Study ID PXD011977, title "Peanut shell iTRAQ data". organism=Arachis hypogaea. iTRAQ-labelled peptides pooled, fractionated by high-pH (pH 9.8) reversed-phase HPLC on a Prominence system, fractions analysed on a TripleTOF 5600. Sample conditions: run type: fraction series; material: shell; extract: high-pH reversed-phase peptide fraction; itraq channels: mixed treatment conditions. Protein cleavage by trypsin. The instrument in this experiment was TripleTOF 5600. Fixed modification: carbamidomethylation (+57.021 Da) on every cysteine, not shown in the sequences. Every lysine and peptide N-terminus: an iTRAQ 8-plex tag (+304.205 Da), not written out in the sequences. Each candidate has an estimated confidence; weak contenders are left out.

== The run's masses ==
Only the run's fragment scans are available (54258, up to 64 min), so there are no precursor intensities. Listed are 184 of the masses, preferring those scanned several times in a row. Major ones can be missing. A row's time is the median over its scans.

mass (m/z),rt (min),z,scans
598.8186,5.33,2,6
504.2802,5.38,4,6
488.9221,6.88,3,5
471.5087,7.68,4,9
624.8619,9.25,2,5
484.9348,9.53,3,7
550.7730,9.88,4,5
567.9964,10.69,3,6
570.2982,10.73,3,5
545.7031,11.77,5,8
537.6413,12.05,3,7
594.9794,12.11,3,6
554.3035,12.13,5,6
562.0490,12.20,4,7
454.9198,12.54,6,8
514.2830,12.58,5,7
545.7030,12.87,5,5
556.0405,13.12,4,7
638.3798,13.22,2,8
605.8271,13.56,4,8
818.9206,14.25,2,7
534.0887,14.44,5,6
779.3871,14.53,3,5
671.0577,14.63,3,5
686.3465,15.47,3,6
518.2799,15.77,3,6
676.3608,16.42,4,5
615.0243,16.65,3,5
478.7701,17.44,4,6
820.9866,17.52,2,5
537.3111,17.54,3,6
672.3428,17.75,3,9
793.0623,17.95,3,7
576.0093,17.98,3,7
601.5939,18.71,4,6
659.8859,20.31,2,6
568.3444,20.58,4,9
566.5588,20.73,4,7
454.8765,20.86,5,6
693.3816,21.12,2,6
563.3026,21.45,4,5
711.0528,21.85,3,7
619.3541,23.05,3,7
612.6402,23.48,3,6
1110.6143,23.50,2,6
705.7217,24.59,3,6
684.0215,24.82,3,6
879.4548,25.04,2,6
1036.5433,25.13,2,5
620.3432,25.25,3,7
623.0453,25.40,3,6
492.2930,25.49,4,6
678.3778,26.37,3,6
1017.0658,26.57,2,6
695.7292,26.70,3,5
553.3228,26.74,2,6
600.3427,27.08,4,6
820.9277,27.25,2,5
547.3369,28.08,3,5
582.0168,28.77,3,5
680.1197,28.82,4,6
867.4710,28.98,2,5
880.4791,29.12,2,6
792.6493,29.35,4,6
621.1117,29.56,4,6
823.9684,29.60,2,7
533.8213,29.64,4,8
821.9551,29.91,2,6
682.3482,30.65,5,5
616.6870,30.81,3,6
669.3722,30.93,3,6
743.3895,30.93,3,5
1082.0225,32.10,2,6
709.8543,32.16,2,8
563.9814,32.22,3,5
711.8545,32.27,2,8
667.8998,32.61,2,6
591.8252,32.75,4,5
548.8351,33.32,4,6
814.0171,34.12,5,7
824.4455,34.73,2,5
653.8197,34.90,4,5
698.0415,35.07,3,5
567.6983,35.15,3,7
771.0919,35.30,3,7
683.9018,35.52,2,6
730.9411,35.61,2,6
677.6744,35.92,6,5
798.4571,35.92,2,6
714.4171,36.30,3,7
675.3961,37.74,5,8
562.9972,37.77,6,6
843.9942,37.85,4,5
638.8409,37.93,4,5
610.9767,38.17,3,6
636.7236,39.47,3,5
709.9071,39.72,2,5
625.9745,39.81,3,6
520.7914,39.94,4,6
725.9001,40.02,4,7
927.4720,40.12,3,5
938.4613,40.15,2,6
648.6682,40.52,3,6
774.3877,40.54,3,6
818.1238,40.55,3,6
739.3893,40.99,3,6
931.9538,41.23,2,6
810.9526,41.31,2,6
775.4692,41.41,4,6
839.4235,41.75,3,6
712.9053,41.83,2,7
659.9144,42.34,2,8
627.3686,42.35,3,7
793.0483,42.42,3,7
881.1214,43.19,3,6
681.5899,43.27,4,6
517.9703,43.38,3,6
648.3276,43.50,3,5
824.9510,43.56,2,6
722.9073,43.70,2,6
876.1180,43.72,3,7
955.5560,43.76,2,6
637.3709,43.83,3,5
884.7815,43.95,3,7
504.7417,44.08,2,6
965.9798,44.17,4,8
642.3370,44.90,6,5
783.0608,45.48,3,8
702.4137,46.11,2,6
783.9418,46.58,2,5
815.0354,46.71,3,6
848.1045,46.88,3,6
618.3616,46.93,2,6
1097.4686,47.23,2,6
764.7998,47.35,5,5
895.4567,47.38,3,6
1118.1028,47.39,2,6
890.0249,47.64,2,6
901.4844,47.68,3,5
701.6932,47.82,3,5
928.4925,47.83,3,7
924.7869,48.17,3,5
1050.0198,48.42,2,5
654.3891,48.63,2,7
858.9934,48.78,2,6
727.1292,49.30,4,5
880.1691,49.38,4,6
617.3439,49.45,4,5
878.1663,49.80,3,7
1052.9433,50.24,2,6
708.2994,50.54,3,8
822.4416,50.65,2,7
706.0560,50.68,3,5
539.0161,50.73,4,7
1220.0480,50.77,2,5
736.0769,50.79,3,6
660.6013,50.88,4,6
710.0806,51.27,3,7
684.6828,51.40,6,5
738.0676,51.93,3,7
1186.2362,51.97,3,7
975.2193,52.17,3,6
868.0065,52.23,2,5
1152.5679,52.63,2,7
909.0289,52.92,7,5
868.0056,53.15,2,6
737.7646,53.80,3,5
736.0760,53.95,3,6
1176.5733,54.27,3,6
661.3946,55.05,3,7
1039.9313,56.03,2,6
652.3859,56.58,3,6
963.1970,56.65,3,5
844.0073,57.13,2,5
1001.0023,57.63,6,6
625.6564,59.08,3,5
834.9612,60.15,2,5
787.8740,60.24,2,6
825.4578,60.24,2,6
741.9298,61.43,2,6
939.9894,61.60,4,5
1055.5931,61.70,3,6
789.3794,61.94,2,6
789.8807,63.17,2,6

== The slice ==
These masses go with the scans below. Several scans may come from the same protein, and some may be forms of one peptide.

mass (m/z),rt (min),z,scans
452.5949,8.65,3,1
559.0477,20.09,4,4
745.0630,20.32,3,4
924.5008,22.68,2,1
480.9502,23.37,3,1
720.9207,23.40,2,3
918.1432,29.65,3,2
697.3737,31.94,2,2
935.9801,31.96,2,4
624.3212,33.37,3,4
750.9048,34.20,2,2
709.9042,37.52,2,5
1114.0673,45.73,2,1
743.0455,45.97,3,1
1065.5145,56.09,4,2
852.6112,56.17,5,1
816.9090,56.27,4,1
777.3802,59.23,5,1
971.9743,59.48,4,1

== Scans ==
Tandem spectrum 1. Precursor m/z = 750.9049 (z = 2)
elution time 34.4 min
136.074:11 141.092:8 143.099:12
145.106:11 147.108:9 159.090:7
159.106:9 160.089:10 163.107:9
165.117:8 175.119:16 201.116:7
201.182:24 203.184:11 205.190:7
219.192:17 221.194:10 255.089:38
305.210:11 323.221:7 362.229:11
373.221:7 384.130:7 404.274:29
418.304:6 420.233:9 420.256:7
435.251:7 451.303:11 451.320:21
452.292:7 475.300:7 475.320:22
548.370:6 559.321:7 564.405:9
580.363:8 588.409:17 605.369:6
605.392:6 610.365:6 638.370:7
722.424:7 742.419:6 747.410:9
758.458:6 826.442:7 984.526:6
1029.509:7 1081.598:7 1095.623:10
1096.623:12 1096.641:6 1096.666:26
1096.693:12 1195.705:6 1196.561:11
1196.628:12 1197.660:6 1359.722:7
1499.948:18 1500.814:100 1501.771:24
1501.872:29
Fragment assignments: [(175.119, "y(1) +R"), (1081.598, "y(10)"), (420.233, "b(1) +D"), (1029.509, "b(7)"), (1500.814, "p"), (305.210, "intact tag")]
Likeliest peptide: DNSGFGFLLAR [0.30]; else anything else [0.70]
Protein: Uncharacterized protein (Ahy_B03g065487, A0A445A1R6), if the peptide is right

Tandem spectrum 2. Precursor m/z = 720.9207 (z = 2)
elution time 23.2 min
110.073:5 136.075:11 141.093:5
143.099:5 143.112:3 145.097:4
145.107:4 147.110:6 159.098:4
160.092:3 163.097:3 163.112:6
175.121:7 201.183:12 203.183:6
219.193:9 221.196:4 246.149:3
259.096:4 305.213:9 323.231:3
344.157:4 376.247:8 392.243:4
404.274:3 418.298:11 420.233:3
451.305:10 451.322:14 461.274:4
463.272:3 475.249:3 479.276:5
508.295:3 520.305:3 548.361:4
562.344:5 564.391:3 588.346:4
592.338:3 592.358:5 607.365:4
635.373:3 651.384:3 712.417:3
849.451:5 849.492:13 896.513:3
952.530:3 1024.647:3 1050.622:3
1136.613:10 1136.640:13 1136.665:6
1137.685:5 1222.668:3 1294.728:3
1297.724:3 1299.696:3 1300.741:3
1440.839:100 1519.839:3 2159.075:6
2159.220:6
Fragment assignments: [(175.121, "y(1) +R"), (651.384, "y(5)"), (849.492, "y(7) +PT"), (392.243, "b(1) +S"), (479.276, "b(2) +S"), (592.358, "b(3) +I"), (461.274, "b(2)-H2O"), (712.417, "p-NH3(2+)"), (1440.839, "p"), (136.075, "Y immonium"), (305.213, "intact tag")]
Likeliest peptide: SSIPTYLISR [0.90]
Protein: Asparagine synthetase [glutamine-hydrolyzing] (Ahy_B01g051735, A0A445AMV9)

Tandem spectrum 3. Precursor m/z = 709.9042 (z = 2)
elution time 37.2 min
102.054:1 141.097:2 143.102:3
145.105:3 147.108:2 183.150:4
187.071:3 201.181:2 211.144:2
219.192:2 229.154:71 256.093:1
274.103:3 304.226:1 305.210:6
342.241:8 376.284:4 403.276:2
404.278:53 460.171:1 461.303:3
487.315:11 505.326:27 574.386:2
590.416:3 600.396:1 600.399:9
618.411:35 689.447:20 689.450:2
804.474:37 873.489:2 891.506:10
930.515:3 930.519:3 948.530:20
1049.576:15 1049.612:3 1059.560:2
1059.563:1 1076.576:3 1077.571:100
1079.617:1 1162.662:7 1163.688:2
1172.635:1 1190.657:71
Fragment assignments: [(229.154, "y(2) +PL"), (342.241, "y(3) +L"), (404.278, "b(1) +V"), (505.326, "b(2) +T"), (618.411, "b(3) +I"), (689.450, "b(4) +A"), (804.474, "b(5) +D"), (891.506, "b(6) +S"), (948.530, "b(7) +G"), (1077.571, "b(8) +E"), (1190.657, "b(9) +L"), (211.144, "y(2)-H2O"), (487.315, "b(2)-H2O"), (600.399, "b(3)-H2O"), (873.489, "b(6)-H2O"), (930.519, "b(7)-H2O"), (1059.563, "b(8)-H2O"), (1172.635, "b(9)-H2O"), (376.284, "a(1)"), (590.416, "a(3)"), (1049.576, "a(8)"), (1162.662, "a(9)"), (187.071, "int. AD"), (256.093, "int. ADS-H2O"), (274.103, "int. ADS"), (102.054, "E immonium"), (305.210, "intact tag")]
Likeliest peptide: VTIADSGELPL [0.99]
Protein: Peptidyl-prolyl cis-trans isomerase (Ahy_A01g004413, A0A445EW07)

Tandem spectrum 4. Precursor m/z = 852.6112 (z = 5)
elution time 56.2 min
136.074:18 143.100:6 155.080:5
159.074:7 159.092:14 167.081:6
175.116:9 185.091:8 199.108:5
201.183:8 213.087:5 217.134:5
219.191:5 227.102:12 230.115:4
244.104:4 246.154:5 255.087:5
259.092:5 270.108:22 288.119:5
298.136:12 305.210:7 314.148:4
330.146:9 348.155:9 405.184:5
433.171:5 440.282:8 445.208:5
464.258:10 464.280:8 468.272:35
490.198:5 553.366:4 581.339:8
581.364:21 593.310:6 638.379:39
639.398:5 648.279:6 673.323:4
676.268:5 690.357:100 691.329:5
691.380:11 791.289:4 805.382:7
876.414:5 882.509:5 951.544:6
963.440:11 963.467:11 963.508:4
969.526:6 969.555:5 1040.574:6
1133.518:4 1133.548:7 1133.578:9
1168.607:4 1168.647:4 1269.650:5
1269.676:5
Fragment assignments: [(175.116, "y(1) +R"), (246.154, "y(2) +A"), (464.258, "y(4) +AF"), (593.310, "y(5) +E"), (690.357, "y(6) +P"), (805.382, "y(7) +D"), (876.414, "y(8) +A"), (963.440, "y(9) +S"), (1133.548, "y(11) +GL"), (468.272, "b(1) +Y"), (581.364, "b(2) +L"), (638.379, "b(3) +G"), (882.509, "b(5) +PF"), (969.526, "b(6) +S"), (1040.574, "b(7) +A"), (1168.647, "b(8) +Q"), (1269.676, "b(9) +T"), (673.323, "y(6)-NH3"), (440.282, "a(1)"), (553.366, "a(2)"), (155.080, "int. GP"), (167.081, "int. PS-H2O"), (185.091, "int. PS"), (199.108, "int. TP"), (213.087, "int. DP"), (227.102, "int. PE"), (230.115, "int. QT"), (270.108, "int. PGD"), (288.119, "int. TGE"), (298.136, "int. PEA"), (330.146, "int. PSY-H2O"), (348.155, "int. PSY"), (433.171, "int. PGDY"), (445.208, "int. PEAF"), (676.268, "int. PGDYGW"), (136.074, "Y immonium"), (159.092, "W immonium"), (305.210, "intact tag")]
Likeliest peptide: YLGPFSAQTPSYLTGEFPGDYGWDTAGLSADPEAFAR [0.90]
Protein: Chlorophyll a-b binding protein, chloroplastic (Ahy_A03g014844, A0A445DZ22)

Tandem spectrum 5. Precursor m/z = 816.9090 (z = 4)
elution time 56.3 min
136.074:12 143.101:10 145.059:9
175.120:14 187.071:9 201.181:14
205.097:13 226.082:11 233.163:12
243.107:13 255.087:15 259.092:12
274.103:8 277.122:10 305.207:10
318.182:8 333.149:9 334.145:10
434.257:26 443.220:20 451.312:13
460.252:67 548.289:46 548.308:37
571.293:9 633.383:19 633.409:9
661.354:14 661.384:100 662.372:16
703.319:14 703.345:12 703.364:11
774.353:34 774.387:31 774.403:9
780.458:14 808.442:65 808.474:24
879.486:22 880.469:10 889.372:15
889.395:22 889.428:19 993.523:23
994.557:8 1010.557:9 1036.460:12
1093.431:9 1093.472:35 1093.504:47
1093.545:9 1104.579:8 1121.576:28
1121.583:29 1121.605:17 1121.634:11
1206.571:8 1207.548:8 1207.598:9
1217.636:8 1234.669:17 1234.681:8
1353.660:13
Fragment assignments: [(175.120, "y(1) +R"), (460.252, "y(4) +PTS"), (703.345, "y(6) +NE"), (774.387, "y(7) +A"), (889.395, "y(8) +D"), (1036.460, "y(9) +F"), (1093.504, "y(10) +G"), (1206.571, "y(11) +L"), (1353.660, "y(12) +F"), (434.257, "b(1) +E"), (548.289, "b(2) +N"), (661.384, "b(3) +I"), (808.442, "b(4) +F"), (879.486, "b(5) +A"), (993.523, "b(6) +N"), (1121.583, "b(7) +Q"), (1234.669, "b(8) +L"), (443.220, "y(4)-NH3"), (571.293, "y(5)-H2O"), (1104.579, "b(7)-NH3"), (1217.636, "b(8)-NH3"), (633.383, "a(3)"), (780.458, "a(4)"), (187.071, "int. GE"), (205.097, "int. FG"), (243.107, "int. NQ"), (274.103, "int. SGE"), (318.182, "int. LFG")]
Likeliest peptide: ENIFANQLLFGSSGEFLGFDANEPTSR [0.99]
Protein: phosphoserine phosphatase (Ahy_B10g105265, A0A444X7N1)

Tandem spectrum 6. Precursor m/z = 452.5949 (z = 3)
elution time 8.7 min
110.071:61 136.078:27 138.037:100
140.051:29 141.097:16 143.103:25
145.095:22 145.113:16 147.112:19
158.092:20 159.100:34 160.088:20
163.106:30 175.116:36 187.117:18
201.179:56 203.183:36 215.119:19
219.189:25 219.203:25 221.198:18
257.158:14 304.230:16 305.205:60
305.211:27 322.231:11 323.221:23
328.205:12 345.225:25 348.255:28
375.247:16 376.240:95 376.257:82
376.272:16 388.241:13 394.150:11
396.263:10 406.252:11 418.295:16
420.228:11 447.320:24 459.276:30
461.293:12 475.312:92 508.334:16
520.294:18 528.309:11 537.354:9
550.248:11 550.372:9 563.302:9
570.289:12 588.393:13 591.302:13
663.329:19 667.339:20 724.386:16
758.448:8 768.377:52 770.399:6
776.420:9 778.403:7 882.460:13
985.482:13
Fragment assignments: no assignments
Likeliest peptide: not identified

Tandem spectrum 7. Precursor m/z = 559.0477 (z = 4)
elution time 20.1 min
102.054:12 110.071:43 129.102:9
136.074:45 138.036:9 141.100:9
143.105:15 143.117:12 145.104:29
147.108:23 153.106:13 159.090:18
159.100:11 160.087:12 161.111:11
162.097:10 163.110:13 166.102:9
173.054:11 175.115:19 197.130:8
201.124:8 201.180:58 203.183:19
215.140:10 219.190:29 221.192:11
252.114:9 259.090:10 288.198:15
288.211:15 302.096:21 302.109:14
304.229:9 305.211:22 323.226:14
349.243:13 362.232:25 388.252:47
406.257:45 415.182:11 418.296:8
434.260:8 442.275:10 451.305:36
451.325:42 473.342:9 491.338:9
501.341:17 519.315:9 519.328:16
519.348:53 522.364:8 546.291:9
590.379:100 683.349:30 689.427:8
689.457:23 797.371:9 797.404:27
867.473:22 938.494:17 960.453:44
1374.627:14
Fragment assignments: [(175.115, "y(1) +R"), (288.198, "y(2) +L"), (546.291, "y(4) +EE"), (683.349, "y(5) +H"), (797.404, "y(6) +N"), (960.453, "y(7) +Y"), (1374.627, "y(11)"), (406.257, "b(1) +T"), (519.348, "b(2) +I"), (590.379, "b(3) +A"), (689.457, "b(4) +V"), (501.341, "b(2)-H2O"), (302.096, "int. N[Deamidated]GE"), (415.182, "int. N[Deamidated]GEI"), (102.054, "E immonium"), (110.071, "H immonium"), (136.074, "Y immonium"), (305.211, "intact tag")]
Likeliest peptide: TIAVVAN[Deamidated]GEIYNHEELR [0.90]
Protein: Asparagine synthetase [glutamine-hydrolyzing] (Ahy_B01g051735, A0A445AMV9)

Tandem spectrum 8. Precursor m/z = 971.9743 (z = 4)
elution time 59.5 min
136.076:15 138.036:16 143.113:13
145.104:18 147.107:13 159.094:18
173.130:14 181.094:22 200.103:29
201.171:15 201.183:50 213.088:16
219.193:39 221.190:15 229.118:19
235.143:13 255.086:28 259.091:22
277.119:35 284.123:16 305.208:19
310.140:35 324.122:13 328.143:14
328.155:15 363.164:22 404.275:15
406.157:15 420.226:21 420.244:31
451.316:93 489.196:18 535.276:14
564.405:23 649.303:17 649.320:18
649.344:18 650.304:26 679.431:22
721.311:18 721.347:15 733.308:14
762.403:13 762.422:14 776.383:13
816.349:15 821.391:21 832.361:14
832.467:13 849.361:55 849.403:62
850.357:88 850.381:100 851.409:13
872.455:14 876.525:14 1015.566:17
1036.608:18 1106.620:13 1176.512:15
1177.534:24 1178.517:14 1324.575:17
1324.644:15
Fragment assignments: [(451.316, "y(1) +K"), (564.405, "y(2) +L"), (679.431, "y(3) +D"), (420.244, "b(1) +D"), (535.276, "b(2) +N[Deamidated]"), (650.304, "b(3) +D"), (721.347, "b(4) +A"), (850.381, "b(5) +E"), (1177.534, "b(8) +PTE"), (1324.575, "b(9) +F"), (832.361, "b(5)-H2O"), (310.140, "int. EPT-H2O"), (328.155, "int. EPT"), (733.308, "int. PTEFEE"), (136.076, "Y immonium")]
Likeliest peptide: DN[Deamidated]DAEPTEFEETVAQYVFDLENTNQDLK selected as M+1 [0.75]; else DNDAEPTEFEETVAQYVFDLENTNQDLK selected as M+2 [0.10]; else anything else [0.15]
Either deamidation, or the instrument picked a heavier isotope.
Protein: 40S ribosomal protein S7 (Ahy_A03g015705, A0A445E194)

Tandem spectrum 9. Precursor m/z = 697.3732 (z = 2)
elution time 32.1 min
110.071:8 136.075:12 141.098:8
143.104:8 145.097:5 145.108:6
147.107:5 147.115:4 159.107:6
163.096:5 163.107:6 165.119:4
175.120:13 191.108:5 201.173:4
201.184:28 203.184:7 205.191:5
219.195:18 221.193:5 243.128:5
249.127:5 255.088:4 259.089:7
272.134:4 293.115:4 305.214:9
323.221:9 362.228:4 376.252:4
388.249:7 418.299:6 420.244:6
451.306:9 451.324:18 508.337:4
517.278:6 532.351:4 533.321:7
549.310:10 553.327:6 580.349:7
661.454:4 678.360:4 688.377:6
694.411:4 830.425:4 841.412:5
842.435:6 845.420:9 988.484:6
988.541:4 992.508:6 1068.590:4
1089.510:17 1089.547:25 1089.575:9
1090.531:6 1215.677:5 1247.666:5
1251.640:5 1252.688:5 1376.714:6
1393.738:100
Fragment assignments: [(175.120, "y(1) +R"), (549.310, "y(4) +FLN"), (678.360, "y(5) +E"), (841.412, "y(6) +Y"), (988.484, "y(7) +F"), (553.327, "b(2) +TF"), (845.420, "b(4) +YE"), (992.508, "b(5) +F"), (272.134, "y(2)-NH3"), (688.377, "p-H2O(2+)"), (1393.738, "p"), (136.075, "Y immonium"), (305.214, "intact tag")]
Likeliest peptide: TFYEFLNR [0.90]
Protein: Uncharacterized protein (Ahy_B03g065487, A0A445A1R6)

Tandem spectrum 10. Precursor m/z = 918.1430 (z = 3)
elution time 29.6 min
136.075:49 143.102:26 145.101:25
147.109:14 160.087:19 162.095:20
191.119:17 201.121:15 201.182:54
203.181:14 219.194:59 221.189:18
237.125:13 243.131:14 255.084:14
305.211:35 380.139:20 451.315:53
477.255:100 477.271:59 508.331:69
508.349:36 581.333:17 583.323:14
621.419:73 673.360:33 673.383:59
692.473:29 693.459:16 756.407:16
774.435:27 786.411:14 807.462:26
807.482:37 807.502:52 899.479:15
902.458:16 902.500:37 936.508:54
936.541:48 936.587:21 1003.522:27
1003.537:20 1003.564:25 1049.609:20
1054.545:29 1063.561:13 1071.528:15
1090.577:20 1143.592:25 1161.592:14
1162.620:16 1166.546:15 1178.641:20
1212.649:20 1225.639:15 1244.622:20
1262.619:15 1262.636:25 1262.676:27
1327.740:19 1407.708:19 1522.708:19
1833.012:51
Fragment assignments: [(451.315, "y(1) +K"), (508.349, "y(2) +G"), (621.419, "y(3) +L"), (692.473, "y(4) +A"), (807.482, "y(5) +N[Deamidated]"), (936.541, "y(6) +E"), (1049.609, "y(7) +L"), (477.255, "b(2) +GD"), (673.383, "b(4) +PV"), (774.435, "b(5) +T"), (902.500, "b(6) +Q"), (1003.537, "b(7) +T"), (1090.577, "b(8) +S"), (1161.592, "b(9) +A"), (1262.636, "b(10) +T"), (756.407, "b(5)-H2O"), (1143.592, "b(9)-H2O"), (1244.622, "b(10)-H2O"), (1407.708, "b(11)-H2O"), (1522.708, "b(12)-H2O"), (136.075, "Y immonium"), (305.211, "intact tag")]
Likeliest peptide: GDPVTQTSATYDYLEN[Deamidated]ALGK [0.99]
Protein: glutathione transferase (Ahy_B06g082149, A0A444YMV2)

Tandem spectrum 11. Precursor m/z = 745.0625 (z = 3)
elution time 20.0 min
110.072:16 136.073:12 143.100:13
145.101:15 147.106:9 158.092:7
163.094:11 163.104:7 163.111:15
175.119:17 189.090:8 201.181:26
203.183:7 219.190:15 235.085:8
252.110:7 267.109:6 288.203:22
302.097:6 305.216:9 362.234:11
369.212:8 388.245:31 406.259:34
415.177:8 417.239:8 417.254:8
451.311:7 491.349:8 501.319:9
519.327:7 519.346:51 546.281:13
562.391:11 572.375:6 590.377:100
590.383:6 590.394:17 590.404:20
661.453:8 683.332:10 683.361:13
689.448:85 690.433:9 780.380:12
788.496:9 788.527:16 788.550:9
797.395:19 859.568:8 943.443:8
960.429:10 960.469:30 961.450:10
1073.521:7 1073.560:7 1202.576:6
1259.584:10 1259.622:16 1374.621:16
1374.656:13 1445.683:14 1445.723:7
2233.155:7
Same neutral mass as scan 7, in a different charge state and at about the same time. Recurring here: scan 7's b(3), b(4), y(1), y(2), y(4), y(6), y(7) and y(11).
Fragment assignments: [(175.119, "y(1) +R"), (288.203, "y(2) +L"), (417.239, "y(3) +E"), (546.281, "y(4) +E"), (797.395, "y(6) +NH"), (960.469, "y(7) +Y"), (1073.521, "y(8) +I"), (1202.576, "y(9) +E"), (1259.584, "y(10) +G"), (1374.621, "y(11) +N[Deamidated]"), (1445.683, "y(12) +A"), (406.259, "b(1) +T"), (519.346, "b(2) +I"), (590.383, "b(3) +A"), (689.448, "b(4) +V"), (788.527, "b(5) +V"), (859.568, "b(6) +A"), (158.092, "y(1)-NH3"), (943.443, "y(7)-NH3"), (572.375, "b(3)-H2O"), (491.349, "a(2)"), (562.391, "a(3)"), (661.453, "a(4)"), (252.110, "int. NH"), (267.109, "int. HE"), (302.097, "int. N[Deamidated]GE"), (110.072, "H immonium"), (136.073, "Y immonium")]
Likeliest peptide: TIAVVAN[Deamidated]GEIYNHEELR [0.98]
Protein: Asparagine synthetase [glutamine-hydrolyzing] (Ahy_B01g051735, A0A445AMV9)

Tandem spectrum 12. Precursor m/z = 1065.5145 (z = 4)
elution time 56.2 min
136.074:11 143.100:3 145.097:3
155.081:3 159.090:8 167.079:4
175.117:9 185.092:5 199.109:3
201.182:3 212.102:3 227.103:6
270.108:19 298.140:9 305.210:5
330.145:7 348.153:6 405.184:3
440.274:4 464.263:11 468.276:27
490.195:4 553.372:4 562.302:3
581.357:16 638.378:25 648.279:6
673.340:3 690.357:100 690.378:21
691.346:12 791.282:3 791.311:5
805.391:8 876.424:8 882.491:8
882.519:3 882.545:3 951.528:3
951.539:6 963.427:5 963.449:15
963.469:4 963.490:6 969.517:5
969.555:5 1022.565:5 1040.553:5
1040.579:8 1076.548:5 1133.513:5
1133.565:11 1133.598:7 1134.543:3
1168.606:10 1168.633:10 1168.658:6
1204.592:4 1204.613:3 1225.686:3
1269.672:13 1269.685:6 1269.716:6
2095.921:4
Same neutral mass as scan 4, at another charge and at about the same time. Recurring here: scan 4's b(9), y(1), y(4), y(6), y(7), y(8), y(9) and y(11).
Fragment assignments: [(175.117, "y(1) +R"), (464.263, "y(4) +AFA"), (690.357, "y(6) +PE"), (805.391, "y(7) +D"), (876.424, "y(8) +A"), (963.449, "y(9) +S"), (1076.548, "y(10) +L"), (1133.565, "y(11) +G"), (1204.592, "y(12) +A"), (2095.921, "y(20)"), (468.276, "b(1) +Y"), (581.357, "b(2) +L"), (638.378, "b(3) +G"), (882.491, "b(5) +PF"), (969.517, "b(6) +S"), (1040.579, "b(7) +A"), (1168.633, "b(8) +Q"), (1269.672, "b(9) +T"), (673.340, "y(6)-NH3"), (951.528, "b(6)-H2O"), (1022.565, "b(7)-H2O"), (440.274, "a(1)"), (553.372, "a(2)"), (155.081, "int. GP"), (167.079, "int. PS-H2O"), (185.092, "int. PS"), (199.109, "int. TP"), (227.103, "int. PE"), (270.108, "int. PGD"), (298.140, "int. PEA"), (330.145, "int. PSY-H2O"), (348.153, "int. PSY"), (490.195, "int. PGDYG"), (136.074, "Y immonium"), (159.090, "W immonium"), (305.210, "intact tag")]
Likeliest peptide: YLGPFSAQTPSYLTGEFPGDYGWDTAGLSADPEAFAR [0.99]
Protein: Chlorophyll a-b binding protein, chloroplastic (Ahy_A03g014844, A0A445DZ22)

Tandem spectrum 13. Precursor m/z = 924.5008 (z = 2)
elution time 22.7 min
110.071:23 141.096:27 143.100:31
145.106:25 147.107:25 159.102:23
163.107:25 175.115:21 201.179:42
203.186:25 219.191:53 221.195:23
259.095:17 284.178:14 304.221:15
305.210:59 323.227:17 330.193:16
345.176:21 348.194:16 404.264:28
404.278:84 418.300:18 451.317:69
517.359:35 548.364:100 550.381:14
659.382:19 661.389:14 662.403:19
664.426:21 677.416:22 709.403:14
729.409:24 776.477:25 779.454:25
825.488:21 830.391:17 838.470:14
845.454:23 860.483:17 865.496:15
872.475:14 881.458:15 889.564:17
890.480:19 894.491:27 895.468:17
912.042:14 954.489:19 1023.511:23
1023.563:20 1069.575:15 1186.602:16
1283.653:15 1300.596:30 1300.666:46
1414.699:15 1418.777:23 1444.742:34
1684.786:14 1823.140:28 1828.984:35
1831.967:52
Fragment assignments: [(451.317, "y(1) +K"), (548.364, "y(2) +P"), (662.403, "y(3) +N"), (825.488, "y(4) +Y"), (1444.742, "y(9)"), (404.278, "b(1) +V"), (517.359, "b(2) +L"), (664.426, "b(3) +F"), (779.454, "b(4) +D"), (894.491, "b(5) +D"), (1023.511, "b(6) +E"), (1186.602, "b(7) +Y"), (305.210, "intact tag")]
Likeliest peptide: VLFDDEYNPK [0.99]
Protein: non-specific serine/threonine protein kinase (Ahy_B03g064101, A0A444ZYU5)

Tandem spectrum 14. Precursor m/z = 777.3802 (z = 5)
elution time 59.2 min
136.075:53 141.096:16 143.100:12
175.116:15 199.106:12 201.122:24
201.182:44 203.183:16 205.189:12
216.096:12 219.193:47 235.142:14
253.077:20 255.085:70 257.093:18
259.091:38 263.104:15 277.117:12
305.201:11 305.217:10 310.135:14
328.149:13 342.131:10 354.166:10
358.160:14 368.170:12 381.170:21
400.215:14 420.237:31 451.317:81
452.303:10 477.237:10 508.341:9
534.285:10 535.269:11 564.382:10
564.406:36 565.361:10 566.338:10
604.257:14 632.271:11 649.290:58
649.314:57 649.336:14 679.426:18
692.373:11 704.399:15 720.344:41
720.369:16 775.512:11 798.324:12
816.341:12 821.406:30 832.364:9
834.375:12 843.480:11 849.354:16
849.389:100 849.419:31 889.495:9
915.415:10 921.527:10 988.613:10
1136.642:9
Fragment assignments: [(451.317, "y(1) +K"), (564.406, "y(2) +L"), (679.426, "y(3) +D"), (921.527, "y(5) +NQ"), (1136.642, "y(7) +NT"), (420.237, "b(1) +D"), (534.285, "b(2) +N"), (649.314, "b(3) +D"), (720.344, "b(4) +A"), (849.389, "b(5) +E"), (632.271, "b(3)-NH3"), (832.364, "b(5)-NH3"), (328.149, "int. EPT"), (358.160, "int. DLE"), (400.215, "int. TVAQ"), (604.257, "int. PTEFE"), (136.075, "Y immonium")]
Likeliest peptide: DNDAEPTEFEETVAQYVFDLENTNQDLK [0.90]
Protein: 40S ribosomal protein S7 (Ahy_A03g015705, A0A445E194)

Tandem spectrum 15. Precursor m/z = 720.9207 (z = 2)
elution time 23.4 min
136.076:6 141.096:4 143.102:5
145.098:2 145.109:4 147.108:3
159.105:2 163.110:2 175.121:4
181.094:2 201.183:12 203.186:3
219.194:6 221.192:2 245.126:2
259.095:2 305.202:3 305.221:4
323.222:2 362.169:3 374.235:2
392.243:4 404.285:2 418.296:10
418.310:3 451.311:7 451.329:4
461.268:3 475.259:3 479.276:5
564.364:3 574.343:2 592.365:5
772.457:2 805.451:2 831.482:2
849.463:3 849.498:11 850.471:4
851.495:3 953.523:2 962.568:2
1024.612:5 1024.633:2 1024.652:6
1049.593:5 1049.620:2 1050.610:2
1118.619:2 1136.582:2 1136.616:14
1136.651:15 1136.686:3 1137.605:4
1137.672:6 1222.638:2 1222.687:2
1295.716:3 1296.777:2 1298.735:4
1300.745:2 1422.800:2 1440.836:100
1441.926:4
The same precursor as scan 2 and at about the same time. Recurring here: scan 2's b(1), b(2), b(3), y(1) and y(7).
Fragment assignments: [(175.121, "y(1) +R"), (849.498, "y(7)"), (962.568, "y(8) +I"), (1049.593, "y(9) +S"), (392.243, "b(1) +S"), (479.276, "b(2) +S"), (592.365, "b(3) +I"), (953.523, "b(6) +PTY"), (245.126, "y(2)-NH3"), (831.482, "y(7)-H2O"), (461.268, "b(2)-H2O"), (574.343, "b(3)-H2O"), (772.457, "b(5)-H2O"), (564.364, "a(3)"), (1440.836, "p"), (136.076, "Y immonium")]
Likeliest peptide: SSIPTYLISR [0.99]
Protein: Asparagine synthetase [glutamine-hydrolyzing] (Ahy_B01g051735, A0A445AMV9)

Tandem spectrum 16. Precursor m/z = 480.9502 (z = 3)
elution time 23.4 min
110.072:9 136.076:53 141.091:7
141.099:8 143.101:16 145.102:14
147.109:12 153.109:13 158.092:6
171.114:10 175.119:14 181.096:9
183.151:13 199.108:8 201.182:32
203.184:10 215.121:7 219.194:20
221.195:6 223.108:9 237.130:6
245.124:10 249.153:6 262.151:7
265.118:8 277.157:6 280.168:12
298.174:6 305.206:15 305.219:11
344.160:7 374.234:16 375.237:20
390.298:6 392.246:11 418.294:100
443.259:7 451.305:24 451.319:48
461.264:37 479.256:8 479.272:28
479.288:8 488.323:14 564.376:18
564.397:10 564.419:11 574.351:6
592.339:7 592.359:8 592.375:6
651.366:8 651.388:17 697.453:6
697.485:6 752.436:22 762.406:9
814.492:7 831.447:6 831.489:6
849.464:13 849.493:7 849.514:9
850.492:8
Same neutral mass as scan 2, at another charge and at about the same time. Recurring here: scan 2's b(1), b(2), b(3), y(1), y(5) and y(7).
Fragment assignments: [(175.119, "y(1) +R"), (262.151, "y(2) +S"), (375.237, "y(3) +I"), (488.323, "y(4) +L"), (651.388, "y(5) +Y"), (752.436, "y(6) +T"), (849.493, "y(7) +P"), (392.246, "b(1) +S"), (479.272, "b(2) +S"), (592.359, "b(3) +I"), (158.092, "y(1)-NH3"), (245.124, "y(2)-NH3"), (461.264, "b(2)-H2O"), (574.351, "b(3)-H2O"), (564.376, "a(3)"), (136.076, "Y immonium")]
Likeliest peptide: SSIPTYLISR [0.99]
Protein: Asparagine synthetase [glutamine-hydrolyzing] (Ahy_B01g051735, A0A445AMV9)

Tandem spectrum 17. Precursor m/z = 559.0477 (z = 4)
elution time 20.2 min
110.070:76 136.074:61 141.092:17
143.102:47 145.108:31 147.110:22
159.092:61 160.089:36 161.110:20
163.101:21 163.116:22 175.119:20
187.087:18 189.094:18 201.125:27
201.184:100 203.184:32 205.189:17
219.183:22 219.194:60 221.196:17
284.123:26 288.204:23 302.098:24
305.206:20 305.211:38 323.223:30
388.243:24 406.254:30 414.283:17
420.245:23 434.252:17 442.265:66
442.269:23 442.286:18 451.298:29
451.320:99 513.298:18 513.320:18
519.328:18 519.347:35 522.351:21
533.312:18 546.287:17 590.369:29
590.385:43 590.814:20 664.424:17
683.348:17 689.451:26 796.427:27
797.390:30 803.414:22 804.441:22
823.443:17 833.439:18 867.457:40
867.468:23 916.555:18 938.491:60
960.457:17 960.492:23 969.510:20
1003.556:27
Same precursor as scan 7 and at about the same time. Recurring here: that scan's b(3), b(4), y(1), y(2), y(4), y(5), y(6) and y(7).
Fragment assignments: [(175.119, "y(1) +R"), (288.204, "y(2) +L"), (546.287, "y(4) +EE"), (683.348, "y(5) +H"), (797.390, "y(6) +N"), (960.457, "y(7) +Y"), (406.254, "b(1) +T"), (519.347, "b(2) +I"), (590.385, "b(3) +A"), (689.451, "b(4) +V"), (302.098, "int. N[Deamidated]GE"), (110.070, "H immonium"), (136.074, "Y immonium"), (305.211, "intact tag")]
Likeliest peptide: TIAVVAN[Deamidated]GEIYNHEELR [0.85]; else anything else [0.15]
Protein: Asparagine synthetase [glutamine-hydrolyzing] (Ahy_B01g051735, A0A445AMV9)

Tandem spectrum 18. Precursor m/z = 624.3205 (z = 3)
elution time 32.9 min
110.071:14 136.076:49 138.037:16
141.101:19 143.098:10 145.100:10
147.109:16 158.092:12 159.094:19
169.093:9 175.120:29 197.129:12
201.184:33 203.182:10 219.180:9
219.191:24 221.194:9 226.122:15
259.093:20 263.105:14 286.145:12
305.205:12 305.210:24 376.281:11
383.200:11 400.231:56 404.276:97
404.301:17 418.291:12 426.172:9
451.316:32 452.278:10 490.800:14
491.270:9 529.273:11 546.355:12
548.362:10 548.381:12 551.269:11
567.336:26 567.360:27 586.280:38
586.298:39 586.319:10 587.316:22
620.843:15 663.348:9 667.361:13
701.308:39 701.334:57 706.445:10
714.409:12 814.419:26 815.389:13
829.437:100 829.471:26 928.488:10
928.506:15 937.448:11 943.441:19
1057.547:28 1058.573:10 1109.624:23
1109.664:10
Fragment assignments: [(175.120, "y(1) +R"), (400.231, "y(4) +PAG"), (529.273, "y(5) +E"), (586.298, "y(6) +G"), (701.334, "y(7) +D"), (814.419, "y(8) +I"), (943.441, "y(9) +E"), (404.276, "b(1) +V"), (567.336, "b(2) +Y"), (714.409, "b(3) +F"), (829.437, "b(4) +D"), (928.506, "b(5) +V"), (1057.547, "b(6) +E"), (158.092, "y(1)-NH3"), (383.200, "y(4)-NH3"), (376.281, "a(1)"), (136.076, "Y immonium"), (305.210, "intact tag")]
Likeliest peptide: VYFDVEIDGEPAGR [0.99]
Protein: Peptidyl-prolyl cis-trans isomerase (Ahy_A01g004413, A0A445EW07)

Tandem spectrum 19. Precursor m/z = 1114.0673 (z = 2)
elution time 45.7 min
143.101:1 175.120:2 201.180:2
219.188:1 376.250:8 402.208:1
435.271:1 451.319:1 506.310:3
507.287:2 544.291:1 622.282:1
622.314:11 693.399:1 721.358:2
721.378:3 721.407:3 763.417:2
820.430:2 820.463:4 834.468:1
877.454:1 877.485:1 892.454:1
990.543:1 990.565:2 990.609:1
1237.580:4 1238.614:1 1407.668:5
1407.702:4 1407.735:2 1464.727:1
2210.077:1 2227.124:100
Fragment assignments: [(175.120, "y(1) +R"), (435.271, "y(3) +IF"), (506.310, "y(4) +A"), (763.417, "y(6) +QE"), (892.454, "y(7) +E"), (1237.580, "y(10) +SEE"), (1407.668, "y(12) +GI"), (376.250, "b(1) +A"), (507.287, "b(2) +M"), (622.314, "b(3) +D"), (721.378, "b(4) +V"), (820.463, "b(5) +V"), (877.485, "b(6) +G"), (990.565, "b(7) +I"), (1464.727, "b(11)"), (2227.124, "p")]
Likeliest peptide: AMDVVGISEEEQEAIFR [0.99]
Protein: Uncharacterized protein (Ahy_B03g065487, A0A445A1R6)

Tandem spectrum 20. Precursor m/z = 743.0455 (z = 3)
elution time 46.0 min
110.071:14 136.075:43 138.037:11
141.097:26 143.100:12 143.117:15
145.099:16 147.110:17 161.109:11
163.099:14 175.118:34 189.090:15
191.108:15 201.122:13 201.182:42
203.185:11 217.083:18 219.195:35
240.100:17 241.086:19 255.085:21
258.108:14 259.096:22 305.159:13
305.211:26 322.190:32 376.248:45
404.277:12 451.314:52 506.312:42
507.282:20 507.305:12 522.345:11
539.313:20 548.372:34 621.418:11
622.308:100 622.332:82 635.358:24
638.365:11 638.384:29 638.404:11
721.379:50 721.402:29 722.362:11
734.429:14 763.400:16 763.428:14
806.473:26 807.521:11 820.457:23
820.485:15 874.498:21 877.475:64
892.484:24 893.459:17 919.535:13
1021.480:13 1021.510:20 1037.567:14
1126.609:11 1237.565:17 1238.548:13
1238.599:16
The same neutral mass as scan 19, in a different charge state and at about the same time. The peaks in common include that scan's b(3), b(4), b(5), b(6), y(1), y(4), y(6) and y(10).
Fragment assignments: [(175.118, "y(1) +R"), (322.190, "y(2) +F"), (506.312, "y(4) +AI"), (635.358, "y(5) +E"), (763.400, "y(6) +Q"), (1021.480, "y(8) +EE"), (1237.565, "y(10) +SE"), (376.248, "b(1) +A"), (507.282, "b(2) +M"), (622.308, "b(3) +D"), (721.379, "b(4) +V"), (820.457, "b(5) +V"), (877.475, "b(6) +G"), (305.159, "y(2)-NH3"), (305.211, "intact tag")]
Likeliest peptide: AMDVVGISEEEQEAIFR [0.99]
Protein: Uncharacterized protein (Ahy_B03g065487, A0A445A1R6)

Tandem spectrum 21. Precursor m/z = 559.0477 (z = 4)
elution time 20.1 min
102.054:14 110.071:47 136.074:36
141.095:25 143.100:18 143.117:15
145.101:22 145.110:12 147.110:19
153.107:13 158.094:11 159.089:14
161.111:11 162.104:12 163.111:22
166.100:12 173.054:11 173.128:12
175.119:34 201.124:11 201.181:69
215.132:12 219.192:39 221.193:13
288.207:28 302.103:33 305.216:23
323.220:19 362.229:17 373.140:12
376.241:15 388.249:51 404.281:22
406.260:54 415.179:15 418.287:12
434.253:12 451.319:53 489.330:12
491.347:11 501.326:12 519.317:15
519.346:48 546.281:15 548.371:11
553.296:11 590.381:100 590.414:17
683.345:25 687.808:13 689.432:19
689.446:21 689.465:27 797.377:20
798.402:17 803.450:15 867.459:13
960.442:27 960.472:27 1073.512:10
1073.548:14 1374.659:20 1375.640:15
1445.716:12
The same precursor as scan 7 and at about the same time. The peaks in common include scan 7's b(1), b(2), b(3), b(4), y(1), y(4), y(5) and y(7).
Fragment assignments: [(175.119, "y(1) +R"), (288.207, "y(2) +L"), (546.281, "y(4) +EE"), (683.345, "y(5) +H"), (797.377, "y(6) +N"), (960.442, "y(7) +Y"), (1073.548, "y(8) +I"), (687.808, "y(11)(2+) +N[Deamidated]GE"), (406.260, "b(1) +T"), (519.346, "b(2) +I"), (590.381, "b(3) +A"), (689.446, "b(4) +V"), (158.094, "y(1)-NH3"), (501.326, "b(2)-H2O"), (491.347, "a(2)"), (415.179, "int. N[Deamidated]GEI"), (102.054, "E immonium"), (110.071, "H immonium"), (136.074, "Y immonium")]
Likeliest peptide: TIAVVAN[Deamidated]GEIYNHEELR [0.95]
Protein: Asparagine synthetase [glutamine-hydrolyzing] (Ahy_B01g051735, A0A445AMV9)

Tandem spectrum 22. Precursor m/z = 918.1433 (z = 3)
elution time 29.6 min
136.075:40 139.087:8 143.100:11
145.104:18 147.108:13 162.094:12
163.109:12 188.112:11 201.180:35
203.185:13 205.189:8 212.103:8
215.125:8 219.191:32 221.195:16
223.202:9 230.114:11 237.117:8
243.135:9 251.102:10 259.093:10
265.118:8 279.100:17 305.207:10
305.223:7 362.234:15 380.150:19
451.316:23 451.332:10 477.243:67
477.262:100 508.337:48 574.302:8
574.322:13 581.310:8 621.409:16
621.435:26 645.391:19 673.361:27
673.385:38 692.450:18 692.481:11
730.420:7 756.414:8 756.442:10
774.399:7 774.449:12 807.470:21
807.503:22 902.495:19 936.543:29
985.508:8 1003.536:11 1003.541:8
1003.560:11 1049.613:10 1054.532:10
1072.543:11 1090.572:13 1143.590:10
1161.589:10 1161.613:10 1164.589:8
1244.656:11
The same precursor as scan 10 and at about the same time. The peaks in common include scan 10's b(6), b(7), b(8), b(9), y(1), y(2), y(6) and y(7).
Fragment assignments: [(451.316, "y(1) +K"), (508.337, "y(2) +G"), (621.435, "y(3) +L"), (692.450, "y(4) +A"), (807.503, "y(5) +N[Deamidated]"), (936.543, "y(6) +E"), (1049.613, "y(7) +L"), (362.234, "b(1) +G"), (477.262, "b(2) +D"), (574.322, "b(3) +P"), (673.385, "b(4) +V"), (902.495, "b(6) +TQ"), (1003.536, "b(7) +T"), (1090.572, "b(8) +S"), (1161.613, "b(9) +A"), (756.414, "b(5)-H2O"), (985.508, "b(7)-H2O"), (1072.543, "b(8)-H2O"), (1143.590, "b(9)-H2O"), (1244.656, "b(10)-H2O"), (645.391, "a(4)"), (212.103, "int. TQ-H2O"), (230.114, "int. TQ"), (243.135, "int. LE"), (251.102, "int. YD-CO"), (265.118, "int. TY"), (279.100, "int. YD"), (380.150, "int. TYD"), (136.075, "Y immonium")]
Likeliest peptide: GDPVTQTSATYDYLEN[Deamidated]ALGK [0.95]
Protein: glutathione transferase (Ahy_B06g082149, A0A444YMV2)

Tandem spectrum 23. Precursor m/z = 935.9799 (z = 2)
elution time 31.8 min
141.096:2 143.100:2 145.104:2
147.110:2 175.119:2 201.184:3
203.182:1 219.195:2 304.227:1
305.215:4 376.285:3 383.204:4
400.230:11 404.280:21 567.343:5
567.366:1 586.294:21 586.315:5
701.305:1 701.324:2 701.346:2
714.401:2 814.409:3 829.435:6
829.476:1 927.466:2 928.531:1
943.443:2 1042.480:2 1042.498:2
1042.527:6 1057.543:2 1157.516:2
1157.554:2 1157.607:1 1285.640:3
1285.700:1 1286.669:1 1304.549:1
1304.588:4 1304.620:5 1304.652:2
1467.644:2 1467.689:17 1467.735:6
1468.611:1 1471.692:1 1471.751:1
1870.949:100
The same neutral mass as scan 18, at another charge. The peaks in common include that scan's b(4), b(6), y(1), y(4), y(6), y(7), y(8) and y(9).
Fragment assignments: [(175.119, "y(1) +R"), (400.230, "y(4) +PAG"), (586.294, "y(6) +GE"), (701.324, "y(7) +D"), (814.409, "y(8) +I"), (943.443, "y(9) +E"), (1042.527, "y(10) +V"), (1157.554, "y(11) +D"), (1304.620, "y(12) +F"), (1467.689, "y(13) +Y"), (404.280, "b(1) +V"), (567.343, "b(2) +Y"), (714.401, "b(3) +F"), (829.435, "b(4) +D"), (1057.543, "b(6) +VE"), (1285.640, "b(8) +ID"), (1471.751, "b(10) +GE"), (383.204, "y(4)-NH3"), (376.285, "a(1)"), (927.466, "p-NH3(2+)"), (1870.949, "p"), (305.215, "intact tag")]
Likeliest peptide: VYFDVEIDGEPAGR [0.99]
Protein: Peptidyl-prolyl cis-trans isomerase (Ahy_A01g004413, A0A445EW07)

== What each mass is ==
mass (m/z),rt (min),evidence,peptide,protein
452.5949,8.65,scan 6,unknown,-
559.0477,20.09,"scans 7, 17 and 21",TIAVVAN[Deamidated]GEIYNHEELR,Asparagine synthetase [glutamine-hydrolyzing] (A0A445AMV9)
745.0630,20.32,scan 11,TIAVVAN[Deamidated]GEIYNHEELR,Asparagine synthetase [glutamine-hydrolyzing] (A0A445AMV9)
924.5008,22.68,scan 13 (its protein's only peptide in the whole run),VLFDDEYNPK,non-specific serine/threonine protein kinase (A0A444ZYU5) (rests on one peptide)
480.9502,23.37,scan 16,SSIPTYLISR,Asparagine synthetase [glutamine-hydrolyzing] (A0A445AMV9)
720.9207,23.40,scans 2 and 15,SSIPTYLISR,Asparagine synthetase [glutamine-hydrolyzing] (A0A445AMV9)
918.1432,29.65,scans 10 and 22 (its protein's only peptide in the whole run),GDPVTQTSATYDYLEN[Deamidated]ALGK,glutathione transferase (A0A444YMV2) (rests on one peptide)
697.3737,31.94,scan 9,TFYEFLNR,Uncharacterized protein (A0A445A1R6)
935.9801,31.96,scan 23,VYFDVEIDGEPAGR,Peptidyl-prolyl cis-trans isomerase (A0A445EW07)
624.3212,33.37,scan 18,VYFDVEIDGEPAGR,Peptidyl-prolyl cis-trans isomerase (A0A445EW07)
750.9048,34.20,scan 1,DNSGFGFLLAR (only a guess),"Uncharacterized protein (A0A445A1R6), if the peptide is right"
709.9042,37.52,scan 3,VTIADSGELPL,Peptidyl-prolyl cis-trans isomerase (A0A445EW07)
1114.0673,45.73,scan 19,AMDVVGISEEEQEAIFR,Uncharacterized protein (A0A445A1R6)
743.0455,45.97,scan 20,AMDVVGISEEEQEAIFR,Uncharacterized protein (A0A445A1R6)
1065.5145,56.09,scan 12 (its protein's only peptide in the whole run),YLGPFSAQTPSYLTGEFPGDYGWDTAGLSADPEAFAR,"Chlorophyll a-b binding protein, chloroplastic (A0A445DZ22) (rests on one peptide)"
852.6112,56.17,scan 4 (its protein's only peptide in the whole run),YLGPFSAQTPSYLTGEFPGDYGWDTAGLSADPEAFAR,"Chlorophyll a-b binding protein, chloroplastic (A0A445DZ22) (rests on one peptide)"
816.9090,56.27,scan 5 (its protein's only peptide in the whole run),ENIFANQLLFGSSGEFLGFDANEPTSR,phosphoserine phosphatase (A0A444X7N1) (rests on one peptide)
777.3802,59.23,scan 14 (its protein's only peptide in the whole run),DNDAEPTEFEETVAQYVFDLENTNQDLK,40S ribosomal protein S7 (A0A445E194) (rests on one peptide)
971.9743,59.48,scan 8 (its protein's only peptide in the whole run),DN[Deamidated]DAEPTEFEETVAQYVFDLENTNQDLK selected as M+1 (uncertain),40S ribosomal protein S7 (A0A445E194) (rests on one peptide)

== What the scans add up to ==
- Scans 2, 7, 11, 15, 16, 17 and 21: 2 peptides of Asparagine synthetase [glutamine-hydrolyzing] (Ahy_B01g051735, A0A445AMV9). These scans cover residues 47-63 and 298-307 of its 564 residues.
- Scans 3, 18 and 23: 2 peptides of Peptidyl-prolyl cis-trans isomerase (Ahy_A01g004413, A0A445EW07). These scans cover residues 34-47 and 191-201 of its 201 residues.
- Scans 9, 19 and 20: 2 peptides of Uncharacterized protein (Ahy_B03g065487, A0A445A1R6). These scans cover residues 305-321 and 672-679 of its 1528 residues. Scan 1 may belong here too.